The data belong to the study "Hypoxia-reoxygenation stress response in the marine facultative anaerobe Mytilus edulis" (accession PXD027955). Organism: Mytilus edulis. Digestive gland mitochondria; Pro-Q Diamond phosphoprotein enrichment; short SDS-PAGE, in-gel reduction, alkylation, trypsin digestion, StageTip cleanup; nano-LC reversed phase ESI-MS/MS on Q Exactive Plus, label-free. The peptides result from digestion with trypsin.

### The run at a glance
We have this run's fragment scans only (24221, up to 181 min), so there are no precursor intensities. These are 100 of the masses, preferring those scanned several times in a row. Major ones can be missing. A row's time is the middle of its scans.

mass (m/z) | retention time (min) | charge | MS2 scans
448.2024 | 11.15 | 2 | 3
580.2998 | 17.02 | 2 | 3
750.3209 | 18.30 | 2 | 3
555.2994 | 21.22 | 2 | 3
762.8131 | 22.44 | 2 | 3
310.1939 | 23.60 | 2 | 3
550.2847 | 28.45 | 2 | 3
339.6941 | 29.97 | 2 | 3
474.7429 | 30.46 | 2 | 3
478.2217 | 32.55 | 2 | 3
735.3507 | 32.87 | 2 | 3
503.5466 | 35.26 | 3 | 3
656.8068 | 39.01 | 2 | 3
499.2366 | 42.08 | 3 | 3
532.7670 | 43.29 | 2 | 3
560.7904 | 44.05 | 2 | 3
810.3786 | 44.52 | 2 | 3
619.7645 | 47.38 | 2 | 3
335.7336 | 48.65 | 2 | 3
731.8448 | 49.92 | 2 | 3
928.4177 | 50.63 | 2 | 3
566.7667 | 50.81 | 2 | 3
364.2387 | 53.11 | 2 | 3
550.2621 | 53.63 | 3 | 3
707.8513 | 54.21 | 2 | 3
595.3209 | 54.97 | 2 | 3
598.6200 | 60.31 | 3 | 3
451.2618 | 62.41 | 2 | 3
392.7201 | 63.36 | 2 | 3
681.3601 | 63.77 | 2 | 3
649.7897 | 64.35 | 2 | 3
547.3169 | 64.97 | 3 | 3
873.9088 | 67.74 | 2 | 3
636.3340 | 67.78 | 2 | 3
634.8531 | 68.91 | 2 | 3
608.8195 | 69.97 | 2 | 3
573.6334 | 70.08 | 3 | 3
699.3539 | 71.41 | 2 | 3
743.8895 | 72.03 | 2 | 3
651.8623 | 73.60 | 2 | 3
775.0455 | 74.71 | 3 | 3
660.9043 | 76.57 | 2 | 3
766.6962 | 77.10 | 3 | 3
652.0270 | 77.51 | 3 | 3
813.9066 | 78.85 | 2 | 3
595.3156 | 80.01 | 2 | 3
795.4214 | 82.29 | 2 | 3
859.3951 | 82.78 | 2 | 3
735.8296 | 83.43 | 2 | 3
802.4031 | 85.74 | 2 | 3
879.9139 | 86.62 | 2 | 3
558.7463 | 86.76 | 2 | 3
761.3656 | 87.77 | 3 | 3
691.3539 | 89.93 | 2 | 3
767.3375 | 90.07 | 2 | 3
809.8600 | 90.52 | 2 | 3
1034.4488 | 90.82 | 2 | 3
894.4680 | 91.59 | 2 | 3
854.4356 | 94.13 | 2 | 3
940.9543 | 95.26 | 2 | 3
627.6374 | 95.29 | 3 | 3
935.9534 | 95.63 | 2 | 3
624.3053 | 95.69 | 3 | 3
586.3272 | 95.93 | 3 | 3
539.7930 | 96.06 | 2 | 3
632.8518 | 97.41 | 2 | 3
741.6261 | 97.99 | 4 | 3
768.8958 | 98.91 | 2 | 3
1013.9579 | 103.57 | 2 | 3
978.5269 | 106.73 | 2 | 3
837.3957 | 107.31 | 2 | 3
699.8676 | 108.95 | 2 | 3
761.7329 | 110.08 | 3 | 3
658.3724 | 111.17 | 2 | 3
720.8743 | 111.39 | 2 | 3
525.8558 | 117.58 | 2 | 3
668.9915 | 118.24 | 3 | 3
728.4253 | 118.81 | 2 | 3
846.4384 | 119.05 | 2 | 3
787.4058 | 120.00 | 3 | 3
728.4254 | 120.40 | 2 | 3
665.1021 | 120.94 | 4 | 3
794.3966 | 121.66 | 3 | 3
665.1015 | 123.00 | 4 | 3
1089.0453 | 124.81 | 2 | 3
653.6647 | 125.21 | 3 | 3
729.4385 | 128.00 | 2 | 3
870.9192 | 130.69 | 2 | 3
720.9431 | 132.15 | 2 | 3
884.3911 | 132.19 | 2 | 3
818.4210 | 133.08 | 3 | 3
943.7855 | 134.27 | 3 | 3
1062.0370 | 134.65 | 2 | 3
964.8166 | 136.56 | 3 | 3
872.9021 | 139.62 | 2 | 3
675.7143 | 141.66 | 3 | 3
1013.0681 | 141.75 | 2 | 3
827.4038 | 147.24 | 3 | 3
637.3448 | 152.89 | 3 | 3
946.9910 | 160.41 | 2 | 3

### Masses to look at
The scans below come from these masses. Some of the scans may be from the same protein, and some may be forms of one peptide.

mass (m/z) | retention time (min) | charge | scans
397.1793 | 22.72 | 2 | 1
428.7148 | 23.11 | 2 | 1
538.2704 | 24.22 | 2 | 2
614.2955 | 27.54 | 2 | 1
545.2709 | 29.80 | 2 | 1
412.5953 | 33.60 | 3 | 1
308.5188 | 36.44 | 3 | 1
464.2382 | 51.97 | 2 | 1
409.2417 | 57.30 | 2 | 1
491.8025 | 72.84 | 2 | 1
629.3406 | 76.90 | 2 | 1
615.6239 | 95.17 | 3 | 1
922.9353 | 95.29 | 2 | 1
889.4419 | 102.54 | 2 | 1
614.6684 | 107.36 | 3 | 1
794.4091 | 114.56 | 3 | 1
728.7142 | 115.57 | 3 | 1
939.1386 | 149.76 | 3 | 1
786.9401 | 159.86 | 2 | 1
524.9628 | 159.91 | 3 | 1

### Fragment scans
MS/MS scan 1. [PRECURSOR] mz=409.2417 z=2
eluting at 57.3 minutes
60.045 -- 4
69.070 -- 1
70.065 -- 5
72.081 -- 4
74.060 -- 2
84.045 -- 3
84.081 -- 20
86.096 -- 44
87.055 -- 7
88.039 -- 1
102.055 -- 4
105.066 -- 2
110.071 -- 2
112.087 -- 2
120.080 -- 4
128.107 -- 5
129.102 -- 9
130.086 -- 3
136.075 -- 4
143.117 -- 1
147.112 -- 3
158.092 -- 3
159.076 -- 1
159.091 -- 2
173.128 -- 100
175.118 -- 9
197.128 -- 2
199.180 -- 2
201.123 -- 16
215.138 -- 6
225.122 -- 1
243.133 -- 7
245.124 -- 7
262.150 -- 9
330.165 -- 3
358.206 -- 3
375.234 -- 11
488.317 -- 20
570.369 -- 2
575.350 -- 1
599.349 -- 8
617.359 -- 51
Assigned peaks: 175.118 = y1; 262.150 = y2; 375.234 = y3; 488.317 = y4; 617.359 = y5; 201.123 = b2; 330.165 = b3; 158.092 = y1-NH3; 245.124 = y2-NH3; 358.206 = y3-NH3; 599.349 = y5-H2O; 60.045 = a1; 173.128 = a2; 215.138 = int IE-CO; 225.122 = int IE-H2O; 243.133 = int IE; 84.045 = imm E-H2O; 86.096 = imm L/I; 102.055 = imm E; 112.087 = imm R-NH3
Likeliest peptide: SIELISR [0.99]
From: 2-hydroxyacyl-CoA lyase 2 (MEDL_56214, A0A8S3UCU0)

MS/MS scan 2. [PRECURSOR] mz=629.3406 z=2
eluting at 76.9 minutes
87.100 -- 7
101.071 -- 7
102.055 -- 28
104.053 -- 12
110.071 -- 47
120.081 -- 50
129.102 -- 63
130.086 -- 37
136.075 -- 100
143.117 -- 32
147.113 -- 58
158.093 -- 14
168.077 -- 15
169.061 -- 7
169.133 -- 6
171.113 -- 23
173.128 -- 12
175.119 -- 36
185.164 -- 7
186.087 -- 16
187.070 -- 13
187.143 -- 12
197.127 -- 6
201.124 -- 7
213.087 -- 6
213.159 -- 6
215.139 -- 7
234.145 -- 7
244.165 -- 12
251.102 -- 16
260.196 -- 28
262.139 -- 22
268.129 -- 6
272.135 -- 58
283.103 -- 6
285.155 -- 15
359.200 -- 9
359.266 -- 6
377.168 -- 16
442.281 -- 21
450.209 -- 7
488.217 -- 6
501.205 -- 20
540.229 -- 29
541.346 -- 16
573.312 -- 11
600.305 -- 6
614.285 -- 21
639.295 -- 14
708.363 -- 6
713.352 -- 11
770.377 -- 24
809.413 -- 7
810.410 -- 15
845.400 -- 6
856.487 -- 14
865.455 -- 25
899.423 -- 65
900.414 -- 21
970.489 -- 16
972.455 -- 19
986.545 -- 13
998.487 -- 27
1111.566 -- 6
Assigned peaks: 147.113 = y1; 260.196 = y2; 359.266 = y3; 986.545 = y10; 272.135 = b2; 501.205 = b5; 614.285 = b6; 713.352 = b7; 770.377 = b8; 899.423 = b9; 450.209 = b9++; 998.487 = b10; 1111.566 = b11; 129.102 = y1-H2O; 130.086 = y1-NH3; 970.489 = a10; 102.055 = imm E
Likeliest peptide: RN(deam)GGDIVGEVLK [0.99]
From: 2-hydroxyacyl-CoA lyase 2 (MEDL_56214, A0A8S3UCU0)

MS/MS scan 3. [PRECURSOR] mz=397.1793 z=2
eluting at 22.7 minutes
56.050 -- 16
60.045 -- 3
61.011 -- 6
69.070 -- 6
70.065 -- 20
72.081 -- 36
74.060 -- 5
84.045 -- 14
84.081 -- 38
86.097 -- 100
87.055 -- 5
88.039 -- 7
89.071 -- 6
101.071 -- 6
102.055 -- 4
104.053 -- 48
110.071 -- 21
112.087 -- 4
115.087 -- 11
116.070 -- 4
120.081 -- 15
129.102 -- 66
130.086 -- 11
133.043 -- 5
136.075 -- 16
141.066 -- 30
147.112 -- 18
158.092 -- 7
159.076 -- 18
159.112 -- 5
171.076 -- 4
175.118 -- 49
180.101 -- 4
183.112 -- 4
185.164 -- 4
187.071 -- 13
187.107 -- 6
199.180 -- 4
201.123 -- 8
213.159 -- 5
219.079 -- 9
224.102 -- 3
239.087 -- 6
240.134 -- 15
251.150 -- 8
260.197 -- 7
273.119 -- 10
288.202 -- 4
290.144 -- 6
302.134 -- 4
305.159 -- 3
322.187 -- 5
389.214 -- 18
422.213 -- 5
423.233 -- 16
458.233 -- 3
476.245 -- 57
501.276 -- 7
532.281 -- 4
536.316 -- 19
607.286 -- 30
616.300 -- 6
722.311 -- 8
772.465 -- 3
Assigned peaks: 175.118 = y1; 290.144 = y2; 389.214 = y3; 476.245 = y4; 607.286 = y5; 722.311 = y6; 187.071 = b2; 158.092 = y1-NH3; 273.119 = y2-NH3; 458.233 = y4-H2O; 159.076 = a2; 302.134 = int SVD; 60.045 = imm S; 72.081 = imm V; 88.039 = imm D; 104.053 = imm M; 112.087 = imm R-NH3
Likeliest peptide: ADMSVDR [0.99]
From: asparagine--tRNA ligase (MEDL_65889, A0A8S3VAZ9)

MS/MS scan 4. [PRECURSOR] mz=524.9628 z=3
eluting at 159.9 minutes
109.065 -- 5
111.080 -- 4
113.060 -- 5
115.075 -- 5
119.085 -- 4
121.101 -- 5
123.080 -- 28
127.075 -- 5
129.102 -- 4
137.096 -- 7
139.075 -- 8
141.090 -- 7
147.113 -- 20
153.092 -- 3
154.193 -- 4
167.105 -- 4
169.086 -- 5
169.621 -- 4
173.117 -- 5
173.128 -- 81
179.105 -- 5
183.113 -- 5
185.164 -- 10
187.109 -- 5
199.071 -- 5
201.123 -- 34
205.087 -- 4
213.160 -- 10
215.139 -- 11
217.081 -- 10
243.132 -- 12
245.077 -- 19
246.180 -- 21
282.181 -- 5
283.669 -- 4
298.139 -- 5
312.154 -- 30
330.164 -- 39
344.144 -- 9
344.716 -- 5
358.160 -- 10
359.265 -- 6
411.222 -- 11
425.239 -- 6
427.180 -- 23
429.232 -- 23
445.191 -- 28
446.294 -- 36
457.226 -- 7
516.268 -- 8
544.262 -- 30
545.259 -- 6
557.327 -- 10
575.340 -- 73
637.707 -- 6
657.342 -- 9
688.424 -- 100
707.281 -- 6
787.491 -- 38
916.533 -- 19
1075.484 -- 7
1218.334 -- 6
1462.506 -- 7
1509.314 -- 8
Assigned peaks: 147.113 = y1; 246.180 = y2; 359.265 = y3; 446.294 = y4; 575.340 = y5; 688.424 = y6; 344.716 = y6++; 787.491 = y7; 916.533 = y8; 201.123 = b2; 330.164 = b3; 445.191 = b4; 544.262 = b5; 657.342 = b6; 129.102 = y1-H2O; 215.139 = y4-NH3++; 557.327 = y5-H2O; 183.113 = b2-H2O; 312.154 = b3-H2O; 427.180 = b4-H2O; 173.128 = a2; 516.268 = a5; 185.164 = int VL-CO; 199.071 = int ES-H2O; 213.160 = int VL; 217.081 = int ES; 243.132 = int LE; 245.077 = int ED; 344.144 = int EDV; 358.160 = int LED; 429.232 = int VIES; 457.226 = int LEDV
Likeliest peptide: SLEDVLEVIESLVK [0.99]
From: asparagine--tRNA ligase (MEDL_65889, A0A8S3VAZ9)

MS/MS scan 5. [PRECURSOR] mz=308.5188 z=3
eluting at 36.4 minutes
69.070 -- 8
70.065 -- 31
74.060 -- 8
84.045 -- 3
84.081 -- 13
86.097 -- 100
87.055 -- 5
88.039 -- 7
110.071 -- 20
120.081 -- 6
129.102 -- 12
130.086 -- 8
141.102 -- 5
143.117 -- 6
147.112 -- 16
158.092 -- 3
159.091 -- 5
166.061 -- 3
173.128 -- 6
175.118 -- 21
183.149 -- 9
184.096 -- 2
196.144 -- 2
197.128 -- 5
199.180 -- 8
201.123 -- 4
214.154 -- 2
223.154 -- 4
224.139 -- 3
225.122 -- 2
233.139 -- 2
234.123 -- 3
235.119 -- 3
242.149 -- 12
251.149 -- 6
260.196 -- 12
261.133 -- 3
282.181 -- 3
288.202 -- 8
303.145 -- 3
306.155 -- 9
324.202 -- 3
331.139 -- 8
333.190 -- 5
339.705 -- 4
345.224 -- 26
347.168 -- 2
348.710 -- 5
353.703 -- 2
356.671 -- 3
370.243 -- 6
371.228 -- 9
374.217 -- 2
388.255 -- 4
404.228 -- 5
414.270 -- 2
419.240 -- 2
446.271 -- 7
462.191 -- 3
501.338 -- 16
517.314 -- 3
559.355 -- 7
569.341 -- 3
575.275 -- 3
Assigned peaks: 175.118 = y1; 288.202 = y2; 345.224 = y3; 446.271 = y4; 559.355 = y5; 348.710 = y6++; 158.092 = y1-NH3; 339.705 = y6-H2O++; 87.055 = a1; 74.060 = imm T; 86.097 = imm L/I; 110.071 = imm H
Likeliest peptide: NIHLTGIR [0.99]
From: Large ribosomal subunit protein eL14 (MEDL_40160, A0A8S3T0N7)

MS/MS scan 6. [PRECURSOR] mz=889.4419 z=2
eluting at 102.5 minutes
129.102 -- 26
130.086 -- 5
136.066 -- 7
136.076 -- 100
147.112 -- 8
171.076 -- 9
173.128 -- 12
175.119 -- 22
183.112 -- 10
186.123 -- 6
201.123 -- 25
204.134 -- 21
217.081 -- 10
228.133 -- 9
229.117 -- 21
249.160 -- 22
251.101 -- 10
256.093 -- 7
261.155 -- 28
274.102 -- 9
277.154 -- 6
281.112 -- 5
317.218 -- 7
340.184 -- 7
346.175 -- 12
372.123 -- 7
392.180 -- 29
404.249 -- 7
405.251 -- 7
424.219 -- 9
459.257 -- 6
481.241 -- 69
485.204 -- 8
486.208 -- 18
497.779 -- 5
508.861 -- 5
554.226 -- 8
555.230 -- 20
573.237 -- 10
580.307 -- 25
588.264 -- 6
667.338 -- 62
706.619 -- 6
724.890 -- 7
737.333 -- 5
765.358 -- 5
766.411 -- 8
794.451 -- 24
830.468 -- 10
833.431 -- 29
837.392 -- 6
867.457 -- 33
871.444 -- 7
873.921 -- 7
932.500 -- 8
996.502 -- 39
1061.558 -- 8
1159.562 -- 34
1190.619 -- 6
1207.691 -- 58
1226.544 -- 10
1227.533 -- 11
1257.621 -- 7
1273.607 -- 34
Assigned peaks: 147.112 = y1; 204.134 = y2; 261.155 = y3; 424.219 = y4; 481.241 = y5; 580.307 = y6; 667.338 = y7; 766.411 = y8; 867.457 = y9; 996.502 = y10; 1159.562 = y11; 1273.607 = y12; 229.117 = b2; 392.180 = b3; 129.102 = y1-H2O; 130.086 = y1-NH3; 186.123 = y2-H2O; 201.123 = a2; 228.133 = int LN; 249.160 = int YL-CO; 277.154 = int YL; 136.076 = imm Y
Likeliest peptide: LDYLNYETVSVGYGGK [0.90]
From: 2-hydroxyacyl-CoA lyase 2 (MEDL_56214, A0A8S3UCU0)

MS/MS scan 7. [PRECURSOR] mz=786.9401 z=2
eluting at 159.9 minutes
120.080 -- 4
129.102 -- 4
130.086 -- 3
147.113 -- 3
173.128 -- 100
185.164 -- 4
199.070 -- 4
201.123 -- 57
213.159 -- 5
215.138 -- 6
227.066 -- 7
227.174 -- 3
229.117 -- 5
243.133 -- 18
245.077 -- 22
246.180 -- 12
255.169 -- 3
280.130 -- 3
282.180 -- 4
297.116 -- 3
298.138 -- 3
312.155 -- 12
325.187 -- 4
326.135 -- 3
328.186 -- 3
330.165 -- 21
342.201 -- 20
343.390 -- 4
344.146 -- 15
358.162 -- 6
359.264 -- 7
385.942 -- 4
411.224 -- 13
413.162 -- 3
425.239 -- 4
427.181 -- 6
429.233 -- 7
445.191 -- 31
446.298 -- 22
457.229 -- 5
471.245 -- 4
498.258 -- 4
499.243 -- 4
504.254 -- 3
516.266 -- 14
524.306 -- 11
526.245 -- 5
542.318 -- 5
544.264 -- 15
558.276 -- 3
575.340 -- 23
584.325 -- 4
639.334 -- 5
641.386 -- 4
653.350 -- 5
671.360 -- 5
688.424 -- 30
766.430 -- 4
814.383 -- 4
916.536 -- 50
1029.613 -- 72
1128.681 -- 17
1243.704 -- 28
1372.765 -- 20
The same neutral mass as scan 4, in a different charge state and at about the same time. Shared peaks include that scan's b5, y1, y2, y3, y4, y5, y6 and y8.
Assigned peaks: 147.113 = y1; 246.180 = y2; 359.264 = y3; 446.298 = y4; 575.340 = y5; 688.424 = y6; 916.536 = y8; 1029.613 = y9; 1128.681 = y10; 1243.704 = y11; 1372.765 = y12; 201.123 = b2; 330.165 = b3; 445.191 = b4; 544.264 = b5; 129.102 = y1-H2O; 130.086 = y1-NH3; 312.155 = b3-H2O; 427.181 = b4-H2O; 526.245 = b5-H2O; 639.334 = b6-H2O; 173.128 = a2; 516.266 = a5; 185.164 = int VL-CO; 213.159 = int VL; 215.138 = int LE-CO; 227.066 = int ED-H2O; 229.117 = int EV; 243.133 = int LE; 245.077 = int ED; 326.135 = int EDV-H2O; 328.186 = int DVL; 342.201 = int VLE; 344.146 = int EDV; 358.162 = int LED; 429.233 = int VIES; 457.229 = int LEDV; 471.245 = int EVIE
Likeliest peptide: SLEDVLEVIESLVK [0.99]
From: asparagine--tRNA ligase (MEDL_65889, A0A8S3VAZ9)

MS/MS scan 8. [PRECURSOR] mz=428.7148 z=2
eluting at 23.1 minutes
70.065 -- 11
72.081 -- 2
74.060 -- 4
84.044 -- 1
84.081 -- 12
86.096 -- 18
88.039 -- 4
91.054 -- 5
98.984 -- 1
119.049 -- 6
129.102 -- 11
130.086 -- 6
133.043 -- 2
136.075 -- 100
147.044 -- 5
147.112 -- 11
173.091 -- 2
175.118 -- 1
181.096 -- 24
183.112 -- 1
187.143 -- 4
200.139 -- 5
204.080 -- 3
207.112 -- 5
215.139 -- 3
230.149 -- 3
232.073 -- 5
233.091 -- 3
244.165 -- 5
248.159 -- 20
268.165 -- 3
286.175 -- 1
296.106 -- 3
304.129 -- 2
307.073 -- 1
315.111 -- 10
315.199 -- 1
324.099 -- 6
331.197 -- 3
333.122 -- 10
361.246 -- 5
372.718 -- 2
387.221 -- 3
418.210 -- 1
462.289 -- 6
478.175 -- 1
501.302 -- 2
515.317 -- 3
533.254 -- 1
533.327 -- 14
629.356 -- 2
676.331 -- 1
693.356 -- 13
Assigned peaks: 147.112 = y1; 248.159 = y2; 361.246 = y3; 462.289 = y4; 533.327 = y5; 693.356 = y6; 324.099 = b2; 129.102 = y1-H2O; 130.086 = y1-NH3; 230.149 = y2-H2O; 515.317 = y5-H2O; 676.331 = y6-NH3; 478.175 = b4-H2O; 296.106 = a2; 173.091 = int AT; 187.143 = int TI-CO; 204.080 = int C(cam)A-CO; 215.139 = int TI; 232.073 = int C(cam)A; 268.165 = int ATI-H2O; 286.175 = int ATI; 315.111 = int C(cam)AT-H2O; 333.122 = int C(cam)AT; 387.221 = int ATIT; 74.060 = imm T; 84.081 = imm K-NH3; 86.096 = imm L/I; 133.043 = imm C(cam); 136.075 = imm Y
Likeliest peptide: YC(cam)ATITK [0.99]
From: 2-hydroxyacyl-CoA lyase 2 (MEDL_56214, A0A8S3UCU0)

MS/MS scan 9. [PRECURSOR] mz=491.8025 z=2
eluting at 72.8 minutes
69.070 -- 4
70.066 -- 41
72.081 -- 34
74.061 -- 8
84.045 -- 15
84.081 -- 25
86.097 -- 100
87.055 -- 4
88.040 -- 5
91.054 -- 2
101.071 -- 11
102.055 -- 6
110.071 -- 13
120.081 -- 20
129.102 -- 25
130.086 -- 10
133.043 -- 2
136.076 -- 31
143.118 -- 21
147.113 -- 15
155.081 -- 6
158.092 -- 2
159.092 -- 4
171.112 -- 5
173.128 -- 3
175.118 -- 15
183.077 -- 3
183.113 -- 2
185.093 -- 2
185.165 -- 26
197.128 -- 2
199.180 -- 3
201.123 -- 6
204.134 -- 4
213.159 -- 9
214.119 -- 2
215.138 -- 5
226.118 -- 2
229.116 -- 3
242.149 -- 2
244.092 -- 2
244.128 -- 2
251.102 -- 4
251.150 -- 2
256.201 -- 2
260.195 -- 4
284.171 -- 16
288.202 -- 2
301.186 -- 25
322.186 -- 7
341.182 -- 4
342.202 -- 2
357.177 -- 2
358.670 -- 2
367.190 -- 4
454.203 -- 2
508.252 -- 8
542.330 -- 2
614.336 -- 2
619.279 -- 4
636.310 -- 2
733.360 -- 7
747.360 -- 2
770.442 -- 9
Assigned peaks: 147.113 = y1; 204.134 = y2; 301.186 = y3; 542.330 = y5; 770.442 = y7; 213.159 = b2; 129.102 = y1-H2O; 130.086 = y1-NH3; 185.165 = a2; 155.081 = int PG; 201.123 = int LD-CO; 226.118 = int QP; 229.116 = int LD; 242.149 = int LQ; 342.202 = int ILD; 357.177 = int DLQ; 70.066 = imm P; 72.081 = imm V; 84.045 = imm Q-NH3; 84.081 = imm K-NH3; 86.097 = imm L/I; 88.040 = imm D; 101.071 = imm Q
Likeliest peptide: VILDLQPGK [0.50]; anything else [0.50]
From: CSMD (MEDL_43836, A0A8S3THE7), if the peptide is right

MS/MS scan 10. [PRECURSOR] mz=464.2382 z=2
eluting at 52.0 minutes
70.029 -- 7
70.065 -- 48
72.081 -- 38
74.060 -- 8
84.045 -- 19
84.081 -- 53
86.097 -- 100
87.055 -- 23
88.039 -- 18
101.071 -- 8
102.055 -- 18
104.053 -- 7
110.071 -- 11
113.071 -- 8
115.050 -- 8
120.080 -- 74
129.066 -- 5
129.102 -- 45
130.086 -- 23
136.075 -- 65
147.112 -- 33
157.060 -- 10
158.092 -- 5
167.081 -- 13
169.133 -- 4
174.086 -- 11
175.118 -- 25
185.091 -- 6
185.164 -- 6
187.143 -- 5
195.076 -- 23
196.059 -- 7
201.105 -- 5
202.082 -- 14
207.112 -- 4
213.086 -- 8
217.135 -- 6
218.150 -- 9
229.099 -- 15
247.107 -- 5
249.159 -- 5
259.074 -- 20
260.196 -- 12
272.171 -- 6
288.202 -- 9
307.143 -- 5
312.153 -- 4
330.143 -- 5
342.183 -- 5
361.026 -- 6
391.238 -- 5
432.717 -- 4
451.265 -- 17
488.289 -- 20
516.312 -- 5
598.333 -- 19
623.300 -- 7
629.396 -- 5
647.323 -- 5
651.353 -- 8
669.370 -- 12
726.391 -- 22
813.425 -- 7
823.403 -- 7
Assigned peaks: 175.118 = y1; 288.202 = y2; 451.265 = y3; 598.333 = y4; 669.370 = y5; 726.391 = y6; 813.425 = y7; 202.082 = b2; 330.143 = b4; 158.092 = y1-NH3; 87.055 = a1; 174.086 = a2; 101.071 = int GA-CO; 129.066 = int GA; 86.097 = imm L/I; 120.080 = imm F; 136.075 = imm Y
Likeliest peptide: NSGAFYIR [0.99]
From: GNPAT (MEDL_4526, A0A8S3Q2U0)

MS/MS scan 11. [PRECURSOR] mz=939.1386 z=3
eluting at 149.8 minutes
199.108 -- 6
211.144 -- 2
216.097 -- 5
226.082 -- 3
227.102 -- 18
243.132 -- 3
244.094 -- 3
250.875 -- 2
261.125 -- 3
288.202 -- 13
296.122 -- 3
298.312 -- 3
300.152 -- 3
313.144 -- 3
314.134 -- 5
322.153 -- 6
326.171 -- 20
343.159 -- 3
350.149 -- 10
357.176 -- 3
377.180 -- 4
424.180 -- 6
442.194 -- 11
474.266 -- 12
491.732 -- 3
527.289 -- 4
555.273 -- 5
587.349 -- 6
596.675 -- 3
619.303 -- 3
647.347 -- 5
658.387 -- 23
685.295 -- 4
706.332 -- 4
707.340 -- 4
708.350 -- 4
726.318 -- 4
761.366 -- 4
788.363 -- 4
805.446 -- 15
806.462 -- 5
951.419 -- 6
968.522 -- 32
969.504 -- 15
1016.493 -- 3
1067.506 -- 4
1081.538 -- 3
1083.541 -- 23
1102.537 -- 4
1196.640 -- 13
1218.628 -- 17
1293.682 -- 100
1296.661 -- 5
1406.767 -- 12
Assigned peaks: 288.202 = y2; 474.266 = y4; 587.349 = y5; 658.387 = y6; 805.446 = y7; 968.522 = y8; 1083.541 = y9; 1196.640 = y10; 1293.682 = y11; 647.347 = y11++; 1406.767 = y12; 350.149 = b2; 788.363 = b6-NH3; 951.419 = b7-NH3; 322.153 = a2; 199.108 = int PE-CO; 211.144 = int LP; 216.097 = int SQ; 226.082 = int EN-H2O; 227.102 = int PE; 243.132 = int LE; 244.094 = int EN; 261.125 = int YP; 296.122 = int PES-H2O; 314.134 = int PES; 326.171 = int PLD; 343.159 = int ENV; 357.176 = int LEN; 377.180 = int NVY; 442.194 = int PESQ; 555.273 = int PESQL; 707.340 = int PLDYFA
Likeliest peptide: WYLENVYPESQLPLDYFALGEIR [0.99]
From: GALNT (MEDL_31528, A0A8S3S805)

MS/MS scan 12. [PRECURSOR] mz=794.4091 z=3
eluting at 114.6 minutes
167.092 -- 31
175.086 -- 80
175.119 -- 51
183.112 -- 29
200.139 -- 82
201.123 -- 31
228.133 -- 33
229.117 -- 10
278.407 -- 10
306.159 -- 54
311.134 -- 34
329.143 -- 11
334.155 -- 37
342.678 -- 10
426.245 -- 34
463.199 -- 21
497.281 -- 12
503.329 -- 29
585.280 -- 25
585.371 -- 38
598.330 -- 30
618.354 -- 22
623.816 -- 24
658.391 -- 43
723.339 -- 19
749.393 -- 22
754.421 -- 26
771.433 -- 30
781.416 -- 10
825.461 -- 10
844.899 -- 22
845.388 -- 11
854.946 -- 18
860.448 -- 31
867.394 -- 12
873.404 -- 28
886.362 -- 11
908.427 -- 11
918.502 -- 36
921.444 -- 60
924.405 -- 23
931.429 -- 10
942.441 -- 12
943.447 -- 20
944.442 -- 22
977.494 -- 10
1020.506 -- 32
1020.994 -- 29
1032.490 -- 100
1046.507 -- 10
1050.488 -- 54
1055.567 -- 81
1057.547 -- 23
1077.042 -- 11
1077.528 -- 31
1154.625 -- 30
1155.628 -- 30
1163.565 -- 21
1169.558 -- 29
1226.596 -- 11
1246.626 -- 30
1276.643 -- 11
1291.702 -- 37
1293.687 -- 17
Assigned peaks: 175.119 = y1; 585.371 = y5; 771.433 = y7; 918.502 = y8; 1055.567 = y9; 1154.625 = y10; 1291.702 = y11; 781.416 = y14++; 854.946 = y15++; 1020.506 = y18++; 1077.042 = y19++; 228.133 = b2; 1226.596 = b11; 754.421 = y7-NH3; 723.339 = b13-NH3++; 200.139 = a2; 1155.628 = y10 M+1
Likeliest peptide: NLLSEDFGNVHVHFGEPLSIR with an M+1 precursor [0.99]
From: GNPAT (MEDL_4526, A0A8S3Q2U0)

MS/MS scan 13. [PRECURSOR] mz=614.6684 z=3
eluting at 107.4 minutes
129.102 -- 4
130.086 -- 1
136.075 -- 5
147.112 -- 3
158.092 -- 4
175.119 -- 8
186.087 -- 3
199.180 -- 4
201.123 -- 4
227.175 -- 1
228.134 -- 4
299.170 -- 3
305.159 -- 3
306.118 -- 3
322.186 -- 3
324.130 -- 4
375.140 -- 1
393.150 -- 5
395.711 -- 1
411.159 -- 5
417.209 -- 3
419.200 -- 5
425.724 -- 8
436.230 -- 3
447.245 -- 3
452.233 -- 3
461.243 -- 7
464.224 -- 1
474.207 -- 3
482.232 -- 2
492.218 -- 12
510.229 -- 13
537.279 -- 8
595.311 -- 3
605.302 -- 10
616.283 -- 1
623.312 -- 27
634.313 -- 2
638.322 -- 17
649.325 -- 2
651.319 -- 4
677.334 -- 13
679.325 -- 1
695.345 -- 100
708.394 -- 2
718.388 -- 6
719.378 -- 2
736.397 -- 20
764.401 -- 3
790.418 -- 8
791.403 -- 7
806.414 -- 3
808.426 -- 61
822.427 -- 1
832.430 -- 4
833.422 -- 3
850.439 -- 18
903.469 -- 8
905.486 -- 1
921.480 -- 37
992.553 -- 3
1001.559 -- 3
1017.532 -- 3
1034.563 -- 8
Assigned peaks: 175.119 = y1; 322.186 = y2; 436.230 = y3; 537.279 = y4; 638.322 = y5; 695.345 = y6; 808.426 = y7; 992.553 = y9; 324.130 = b3; 411.159 = b4; 510.229 = b5; 623.312 = b6; 736.397 = b7; 850.439 = b8; 425.724 = b8++; 921.480 = b9; 461.243 = b9++; 1034.563 = b10; 158.092 = y1-NH3; 305.159 = y2-NH3; 419.200 = y3-NH3; 677.334 = y6-H2O; 790.418 = y7-H2O; 791.403 = y7-NH3; 395.711 = y7-H2O++; 306.118 = b3-H2O; 393.150 = b4-H2O; 492.218 = b5-H2O; 605.302 = b6-H2O; 718.388 = b7-H2O; 832.430 = b8-H2O; 833.422 = b8-NH3; 417.209 = b8-NH3++; 903.469 = b9-H2O; 452.233 = b9-H2O++; 1017.532 = b10-NH3; 482.232 = a5; 186.087 = int NA; 199.180 = int LI-CO; 227.175 = int LI; 228.134 = int IN; 299.170 = int INA
Likeliest peptide: EGHSVLINALIGTTNFR [0.99]
From: 2-hydroxyacyl-CoA lyase 2 (MEDL_56214, A0A8S3UCU0)

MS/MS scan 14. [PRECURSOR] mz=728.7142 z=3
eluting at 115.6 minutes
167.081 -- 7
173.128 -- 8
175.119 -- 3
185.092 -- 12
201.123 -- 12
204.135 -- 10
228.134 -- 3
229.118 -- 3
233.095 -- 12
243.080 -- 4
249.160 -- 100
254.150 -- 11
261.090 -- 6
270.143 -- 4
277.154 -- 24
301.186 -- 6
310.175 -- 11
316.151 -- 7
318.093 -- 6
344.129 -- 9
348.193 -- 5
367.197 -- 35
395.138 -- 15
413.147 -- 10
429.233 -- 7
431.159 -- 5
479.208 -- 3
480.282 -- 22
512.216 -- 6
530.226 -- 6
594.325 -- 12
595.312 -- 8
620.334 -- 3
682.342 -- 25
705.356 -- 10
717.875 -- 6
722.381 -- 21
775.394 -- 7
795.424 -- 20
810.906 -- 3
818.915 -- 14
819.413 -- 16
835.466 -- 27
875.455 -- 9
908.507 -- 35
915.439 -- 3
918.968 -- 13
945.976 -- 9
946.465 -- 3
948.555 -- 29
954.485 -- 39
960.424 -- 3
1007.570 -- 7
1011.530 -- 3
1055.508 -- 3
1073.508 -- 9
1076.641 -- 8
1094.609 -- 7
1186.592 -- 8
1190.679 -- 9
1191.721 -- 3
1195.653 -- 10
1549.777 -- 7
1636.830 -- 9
Assigned peaks: 310.175 = y2; 367.197 = y3; 480.282 = y4; 594.325 = y5; 722.381 = y6; 835.466 = y7; 948.555 = y8; 1076.641 = y9; 1190.679 = y10; 717.875 = y12++; 1549.777 = y13; 775.394 = y13++; 1636.830 = y14; 818.915 = y14++; 875.455 = y15++; 918.968 = y16++; 954.485 = y17++; 277.154 = b2; 348.193 = b3; 705.356 = y6-NH3; 945.976 = y17-NH3++; 249.160 = a2; 173.128 = int SL-CO; 201.123 = int SL; 228.134 = int NL; 316.151 = int LSD; 318.093 = int SDD; 819.413 = y14++ M+1
Likeliest peptide: YIASLSDDENKLIQNLGYK [0.99]
From: GNPAT (MEDL_4526, A0A8S3Q2U0)

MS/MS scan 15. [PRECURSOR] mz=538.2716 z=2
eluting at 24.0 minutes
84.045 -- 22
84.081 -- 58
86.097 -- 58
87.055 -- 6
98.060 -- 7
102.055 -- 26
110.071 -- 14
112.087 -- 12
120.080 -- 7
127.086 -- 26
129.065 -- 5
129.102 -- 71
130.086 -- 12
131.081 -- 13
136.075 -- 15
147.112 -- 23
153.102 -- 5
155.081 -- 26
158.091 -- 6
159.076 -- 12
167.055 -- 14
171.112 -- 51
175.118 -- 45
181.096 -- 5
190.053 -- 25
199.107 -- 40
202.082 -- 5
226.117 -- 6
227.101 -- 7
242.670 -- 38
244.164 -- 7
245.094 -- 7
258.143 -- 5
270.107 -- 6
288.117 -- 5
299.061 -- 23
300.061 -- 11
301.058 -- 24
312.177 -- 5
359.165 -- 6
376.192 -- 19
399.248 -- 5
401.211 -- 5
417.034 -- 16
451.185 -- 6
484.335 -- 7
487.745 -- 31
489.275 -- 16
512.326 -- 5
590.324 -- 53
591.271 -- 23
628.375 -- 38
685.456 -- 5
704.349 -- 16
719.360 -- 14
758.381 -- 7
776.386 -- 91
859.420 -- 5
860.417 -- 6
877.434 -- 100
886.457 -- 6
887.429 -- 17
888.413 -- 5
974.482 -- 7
Assigned peaks: 175.118 = y1; 376.192 = y3; 489.275 = y4; 590.324 = y5; 719.360 = y6; 776.386 = y7; 877.434 = y8; 974.482 = y9; 487.745 = y9++; 199.107 = b2; 158.091 = y1-NH3; 359.165 = y3-NH3; 758.381 = y7-H2O; 859.420 = y8-H2O; 181.096 = b2-H2O; 171.112 = a2; 131.081 = int TG-CO; 159.076 = int TG; 202.082 = int SN; 270.107 = int TGE-H2O; 288.117 = int TGE; 84.045 = imm E-H2O; 86.097 = imm L/I; 87.055 = imm N; 102.055 = imm E; 112.087 = imm R-NH3
Likeliest peptide: TPTGETLSNR [0.99]
From: Radial spoke head protein 9 homolog (MEDL_18230, A0A8S3RAK0)

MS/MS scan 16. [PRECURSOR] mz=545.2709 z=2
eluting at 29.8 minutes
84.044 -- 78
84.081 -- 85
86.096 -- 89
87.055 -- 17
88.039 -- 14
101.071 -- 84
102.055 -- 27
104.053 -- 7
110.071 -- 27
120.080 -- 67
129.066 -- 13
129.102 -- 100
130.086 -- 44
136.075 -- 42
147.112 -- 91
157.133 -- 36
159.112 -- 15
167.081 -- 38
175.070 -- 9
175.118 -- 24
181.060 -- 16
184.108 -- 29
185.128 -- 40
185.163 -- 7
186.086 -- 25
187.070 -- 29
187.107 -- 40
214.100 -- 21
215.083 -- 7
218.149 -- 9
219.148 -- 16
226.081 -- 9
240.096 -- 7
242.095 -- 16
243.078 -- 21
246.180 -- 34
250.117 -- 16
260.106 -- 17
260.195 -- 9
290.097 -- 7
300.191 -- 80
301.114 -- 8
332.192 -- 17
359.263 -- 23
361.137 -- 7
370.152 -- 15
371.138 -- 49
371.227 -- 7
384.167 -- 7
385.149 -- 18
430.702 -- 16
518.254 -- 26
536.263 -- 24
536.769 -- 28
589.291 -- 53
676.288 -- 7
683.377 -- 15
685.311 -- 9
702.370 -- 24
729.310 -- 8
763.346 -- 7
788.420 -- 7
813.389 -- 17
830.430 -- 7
Assigned peaks: 147.112 = y1; 218.149 = y2; 332.192 = y3; 518.254 = y5; 589.291 = y6; 702.370 = y7; 830.430 = y8; 260.106 = b2; 129.102 = y1-H2O; 130.086 = y1-NH3; 242.095 = b2-H2O; 243.078 = b2-NH3; 370.152 = b3-H2O; 371.138 = b3-NH3; 101.071 = a1; 536.263 = parent-H2O++; 301.114 = int ADN; 84.044 = imm Q-NH3; 84.081 = imm K-NH3; 86.096 = imm L/I; 87.055 = imm N; 88.039 = imm D; 104.053 = imm M; 536.769 = parent-H2O++ M+1
Likeliest peptide: QMQLAADNAK [0.99]
From: LolA-like domain-containing protein (MEDL_39701, A0A8S3T7C5)

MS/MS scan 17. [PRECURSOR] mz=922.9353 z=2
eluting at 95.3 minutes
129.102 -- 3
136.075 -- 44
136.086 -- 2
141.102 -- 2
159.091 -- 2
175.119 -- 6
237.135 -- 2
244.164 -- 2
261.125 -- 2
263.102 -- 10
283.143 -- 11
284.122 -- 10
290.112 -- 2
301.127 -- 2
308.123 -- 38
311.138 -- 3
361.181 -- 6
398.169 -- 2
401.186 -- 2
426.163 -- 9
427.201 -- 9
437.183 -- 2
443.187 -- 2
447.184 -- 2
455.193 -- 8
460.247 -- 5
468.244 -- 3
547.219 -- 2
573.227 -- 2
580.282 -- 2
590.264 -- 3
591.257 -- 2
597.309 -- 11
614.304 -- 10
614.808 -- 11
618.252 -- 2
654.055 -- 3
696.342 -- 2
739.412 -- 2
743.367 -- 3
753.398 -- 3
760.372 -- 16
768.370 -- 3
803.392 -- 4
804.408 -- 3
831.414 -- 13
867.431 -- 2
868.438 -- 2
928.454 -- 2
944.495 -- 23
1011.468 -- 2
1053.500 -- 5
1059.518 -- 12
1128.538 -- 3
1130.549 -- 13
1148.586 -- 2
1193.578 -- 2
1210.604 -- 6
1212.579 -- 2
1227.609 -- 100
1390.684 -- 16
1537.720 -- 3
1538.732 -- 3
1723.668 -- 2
Assigned peaks: 175.119 = y1; 361.181 = y3; 460.247 = y4; 597.309 = y5; 760.372 = y6; 831.414 = y7; 944.495 = y8; 1059.518 = y9; 1130.549 = y10; 1227.609 = y11; 614.304 = y11++; 1390.684 = y12; 1537.720 = y13; 308.123 = b3; 455.193 = b4; 618.252 = b5; 580.282 = y5-NH3; 1210.604 = y11-NH3; 290.112 = b3-H2O; 437.183 = b4-H2O; 237.135 = int HV; 283.143 = int YF-CO; 284.122 = int PAD; 301.127 = int YH; 311.138 = int YF; 447.184 = int YPAD; 468.244 = int PADLA; 136.075 = imm Y; 614.808 = y11++ M+1; 1538.732 = y13 M+1
Likeliest peptide: SGYFYPADLAYHVGER [0.99]
From: EF-hand domain-containing protein (MEDL_43523, A0A8S3TB68)

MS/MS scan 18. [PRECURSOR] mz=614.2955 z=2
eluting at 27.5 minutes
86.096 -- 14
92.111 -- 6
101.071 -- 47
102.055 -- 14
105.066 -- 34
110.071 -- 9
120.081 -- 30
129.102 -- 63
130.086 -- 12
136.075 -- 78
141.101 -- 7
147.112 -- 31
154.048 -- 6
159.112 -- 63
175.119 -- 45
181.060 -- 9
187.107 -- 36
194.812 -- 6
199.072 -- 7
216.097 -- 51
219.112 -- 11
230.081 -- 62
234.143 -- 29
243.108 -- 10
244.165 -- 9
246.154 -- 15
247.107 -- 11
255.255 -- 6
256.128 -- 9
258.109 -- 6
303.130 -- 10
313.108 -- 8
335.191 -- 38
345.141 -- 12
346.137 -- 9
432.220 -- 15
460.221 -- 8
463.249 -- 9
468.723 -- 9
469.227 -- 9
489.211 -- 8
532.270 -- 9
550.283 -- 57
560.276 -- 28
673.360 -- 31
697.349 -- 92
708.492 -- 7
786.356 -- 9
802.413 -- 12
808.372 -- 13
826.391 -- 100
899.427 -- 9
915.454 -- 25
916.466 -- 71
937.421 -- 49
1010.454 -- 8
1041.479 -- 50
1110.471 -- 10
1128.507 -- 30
Assigned peaks: 147.112 = y1; 234.143 = y2; 335.191 = y3; 463.249 = y4; 550.283 = y5; 697.349 = y6; 826.391 = y7; 1041.479 = y9; 1128.507 = y10; 187.107 = b2; 129.102 = y1-H2O; 130.086 = y1-NH3; 532.270 = y5-H2O; 937.421 = y8-NH3; 468.723 = y8-H2O++; 256.128 = b3-H2O; 159.112 = a2; 216.097 = int SQ; 258.109 = int QE; 303.130 = int SSQ; 345.141 = int SQE; 101.071 = imm Q; 102.055 = imm E; 120.081 = imm F; 469.227 = y8-H2O++ M+1
Likeliest peptide: VSSQEFSQTSK [0.99]
From: EF-hand domain-containing protein (MEDL_43523, A0A8S3TB68)

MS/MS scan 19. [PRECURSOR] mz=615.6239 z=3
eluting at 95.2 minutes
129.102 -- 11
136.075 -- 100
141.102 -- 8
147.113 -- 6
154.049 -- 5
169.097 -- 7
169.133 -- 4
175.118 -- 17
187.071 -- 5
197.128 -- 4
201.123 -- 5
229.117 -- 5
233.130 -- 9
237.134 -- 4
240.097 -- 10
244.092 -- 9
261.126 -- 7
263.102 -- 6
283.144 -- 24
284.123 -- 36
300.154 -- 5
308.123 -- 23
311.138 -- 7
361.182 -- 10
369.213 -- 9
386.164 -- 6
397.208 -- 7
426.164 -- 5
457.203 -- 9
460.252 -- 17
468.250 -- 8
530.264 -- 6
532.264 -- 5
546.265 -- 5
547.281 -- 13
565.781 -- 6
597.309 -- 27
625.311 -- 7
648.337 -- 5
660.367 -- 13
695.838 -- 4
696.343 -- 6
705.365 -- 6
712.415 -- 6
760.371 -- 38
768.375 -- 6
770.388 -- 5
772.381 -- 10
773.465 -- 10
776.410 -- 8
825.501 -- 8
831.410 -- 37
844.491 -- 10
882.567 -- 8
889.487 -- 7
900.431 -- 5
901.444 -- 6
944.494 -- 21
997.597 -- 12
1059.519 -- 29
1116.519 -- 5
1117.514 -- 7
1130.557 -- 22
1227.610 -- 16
Same neutral mass as scan 17, at another charge and at about the same time. The peaks in common include that scan's y4, y5, y6, y7, y8, y9, y10 and y11.
Assigned peaks: 175.118 = y1; 361.182 = y3; 460.252 = y4; 597.309 = y5; 760.371 = y6; 831.410 = y7; 944.494 = y8; 1059.519 = y9; 530.264 = y9++; 1130.557 = y10; 565.781 = y10++; 1227.610 = y11; 695.838 = y12++; 308.123 = b3; 141.102 = int PA-CO; 169.097 = int PA; 187.071 = int AD; 201.123 = int DL-CO; 229.117 = int DL; 237.134 = int HV; 283.144 = int YF-CO; 284.123 = int PAD; 300.154 = int ADL; 311.138 = int YF; 397.208 = int PADL; 136.075 = imm Y; 696.343 = y12++ M+1
Likeliest peptide: SGYFYPADLAYHVGER [0.99]
From: EF-hand domain-containing protein (MEDL_43523, A0A8S3TB68)

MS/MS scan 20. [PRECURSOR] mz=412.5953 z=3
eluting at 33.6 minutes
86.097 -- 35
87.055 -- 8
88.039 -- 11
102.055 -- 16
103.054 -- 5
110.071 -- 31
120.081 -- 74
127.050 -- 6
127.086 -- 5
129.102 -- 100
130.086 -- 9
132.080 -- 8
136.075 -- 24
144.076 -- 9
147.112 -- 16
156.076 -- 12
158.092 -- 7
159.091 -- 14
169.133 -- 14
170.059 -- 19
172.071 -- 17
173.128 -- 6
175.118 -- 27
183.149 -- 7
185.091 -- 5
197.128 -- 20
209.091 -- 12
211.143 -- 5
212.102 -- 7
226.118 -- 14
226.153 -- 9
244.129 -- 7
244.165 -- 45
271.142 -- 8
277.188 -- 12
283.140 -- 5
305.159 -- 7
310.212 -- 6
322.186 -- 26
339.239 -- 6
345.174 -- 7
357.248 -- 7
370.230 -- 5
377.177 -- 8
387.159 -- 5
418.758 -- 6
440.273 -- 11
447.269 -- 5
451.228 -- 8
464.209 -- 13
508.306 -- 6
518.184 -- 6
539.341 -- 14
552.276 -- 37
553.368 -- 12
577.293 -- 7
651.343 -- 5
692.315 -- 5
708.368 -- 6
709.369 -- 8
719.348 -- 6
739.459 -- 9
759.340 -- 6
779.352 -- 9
Assigned peaks: 147.112 = y1; 244.165 = y2; 357.248 = y3; 553.368 = y5; 277.188 = y5++; 244.129 = b2; 345.174 = b3; 129.102 = y1-H2O; 130.086 = y1-NH3; 226.153 = y2-H2O; 339.239 = y3-H2O; 226.118 = b2-H2O; 88.039 = a1; 310.212 = int PVI; 86.097 = imm L/I
Likeliest peptide: DKTPLKPVIPK [0.99]
From: 2-hydroxyacyl-CoA lyase 2 (MEDL_56214, A0A8S3UCU0)

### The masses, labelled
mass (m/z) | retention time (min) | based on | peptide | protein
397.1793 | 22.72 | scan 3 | ADMSVDR | asparagine--tRNA ligase (A0A8S3VAZ9)
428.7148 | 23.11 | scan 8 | YC(cam)ATITK | 2-hydroxyacyl-CoA lyase 2 (A0A8S3UCU0)
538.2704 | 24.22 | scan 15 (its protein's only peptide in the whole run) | TPTGETLSNR | Radial spoke head protein 9 homolog (A0A8S3RAK0) (rests on one peptide)
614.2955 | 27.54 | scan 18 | VSSQEFSQTSK | EF-hand domain-containing protein (A0A8S3TB68)
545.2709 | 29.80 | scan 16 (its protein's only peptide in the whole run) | QMQLAADNAK | LolA-like domain-containing protein (A0A8S3T7C5) (rests on one peptide)
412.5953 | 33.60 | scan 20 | DKTPLKPVIPK | 2-hydroxyacyl-CoA lyase 2 (A0A8S3UCU0)
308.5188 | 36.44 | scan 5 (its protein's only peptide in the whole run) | NIHLTGIR | Large ribosomal subunit protein eL14 (A0A8S3T0N7) (rests on one peptide)
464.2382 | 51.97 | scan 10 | NSGAFYIR | GNPAT (A0A8S3Q2U0)
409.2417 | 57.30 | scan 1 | SIELISR | 2-hydroxyacyl-CoA lyase 2 (A0A8S3UCU0)
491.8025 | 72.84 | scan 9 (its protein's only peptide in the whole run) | VILDLQPGK (uncertain) | CSMD (A0A8S3THE7), if the peptide is right (rests on one peptide)
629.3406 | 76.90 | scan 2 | RN(deam)GGDIVGEVLK | 2-hydroxyacyl-CoA lyase 2 (A0A8S3UCU0)
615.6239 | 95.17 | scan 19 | SGYFYPADLAYHVGER | EF-hand domain-containing protein (A0A8S3TB68)
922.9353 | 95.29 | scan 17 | SGYFYPADLAYHVGER | EF-hand domain-containing protein (A0A8S3TB68)
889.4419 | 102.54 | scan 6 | LDYLNYETVSVGYGGK | 2-hydroxyacyl-CoA lyase 2 (A0A8S3UCU0)
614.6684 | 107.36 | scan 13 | EGHSVLINALIGTTNFR | 2-hydroxyacyl-CoA lyase 2 (A0A8S3UCU0)
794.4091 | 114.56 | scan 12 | NLLSEDFGNVHVHFGEPLSIR with an M+1 precursor | GNPAT (A0A8S3Q2U0)
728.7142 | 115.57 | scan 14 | YIASLSDDENKLIQNLGYK | GNPAT (A0A8S3Q2U0)
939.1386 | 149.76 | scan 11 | WYLENVYPESQLPLDYFALGEIR | GALNT (A0A8S3S805)
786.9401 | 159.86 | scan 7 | SLEDVLEVIESLVK | asparagine--tRNA ligase (A0A8S3VAZ9)
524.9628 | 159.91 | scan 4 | SLEDVLEVIESLVK | asparagine--tRNA ligase (A0A8S3VAZ9)

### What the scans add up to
- Scans 1, 2, 6, 8, 13 and 20: 6 peptides of 2-hydroxyacyl-CoA lyase 2 (MEDL_56214, A0A8S3UCU0). These scans cover residues 52-63, 192-198, 275-285, 294-300, 588-603 and 628-644 of its 650 residues.
- Scans 3, 4 and 7: 2 peptides of asparagine--tRNA ligase (MEDL_65889, A0A8S3VAZ9). These scans cover residues 254-260 and 278-291 of its 403 residues.
- Scans 10, 12 and 14: 3 peptides of GNPAT (MEDL_4526, A0A8S3Q2U0). These scans cover residues 194-201, 306-326 and 344-362 of its 583 residues.
- Scans 17, 18 and 19: 2 peptides of EF-hand domain-containing protein (MEDL_43523, A0A8S3TB68). These scans cover residues 110-125 and 146-156 of its 171 residues.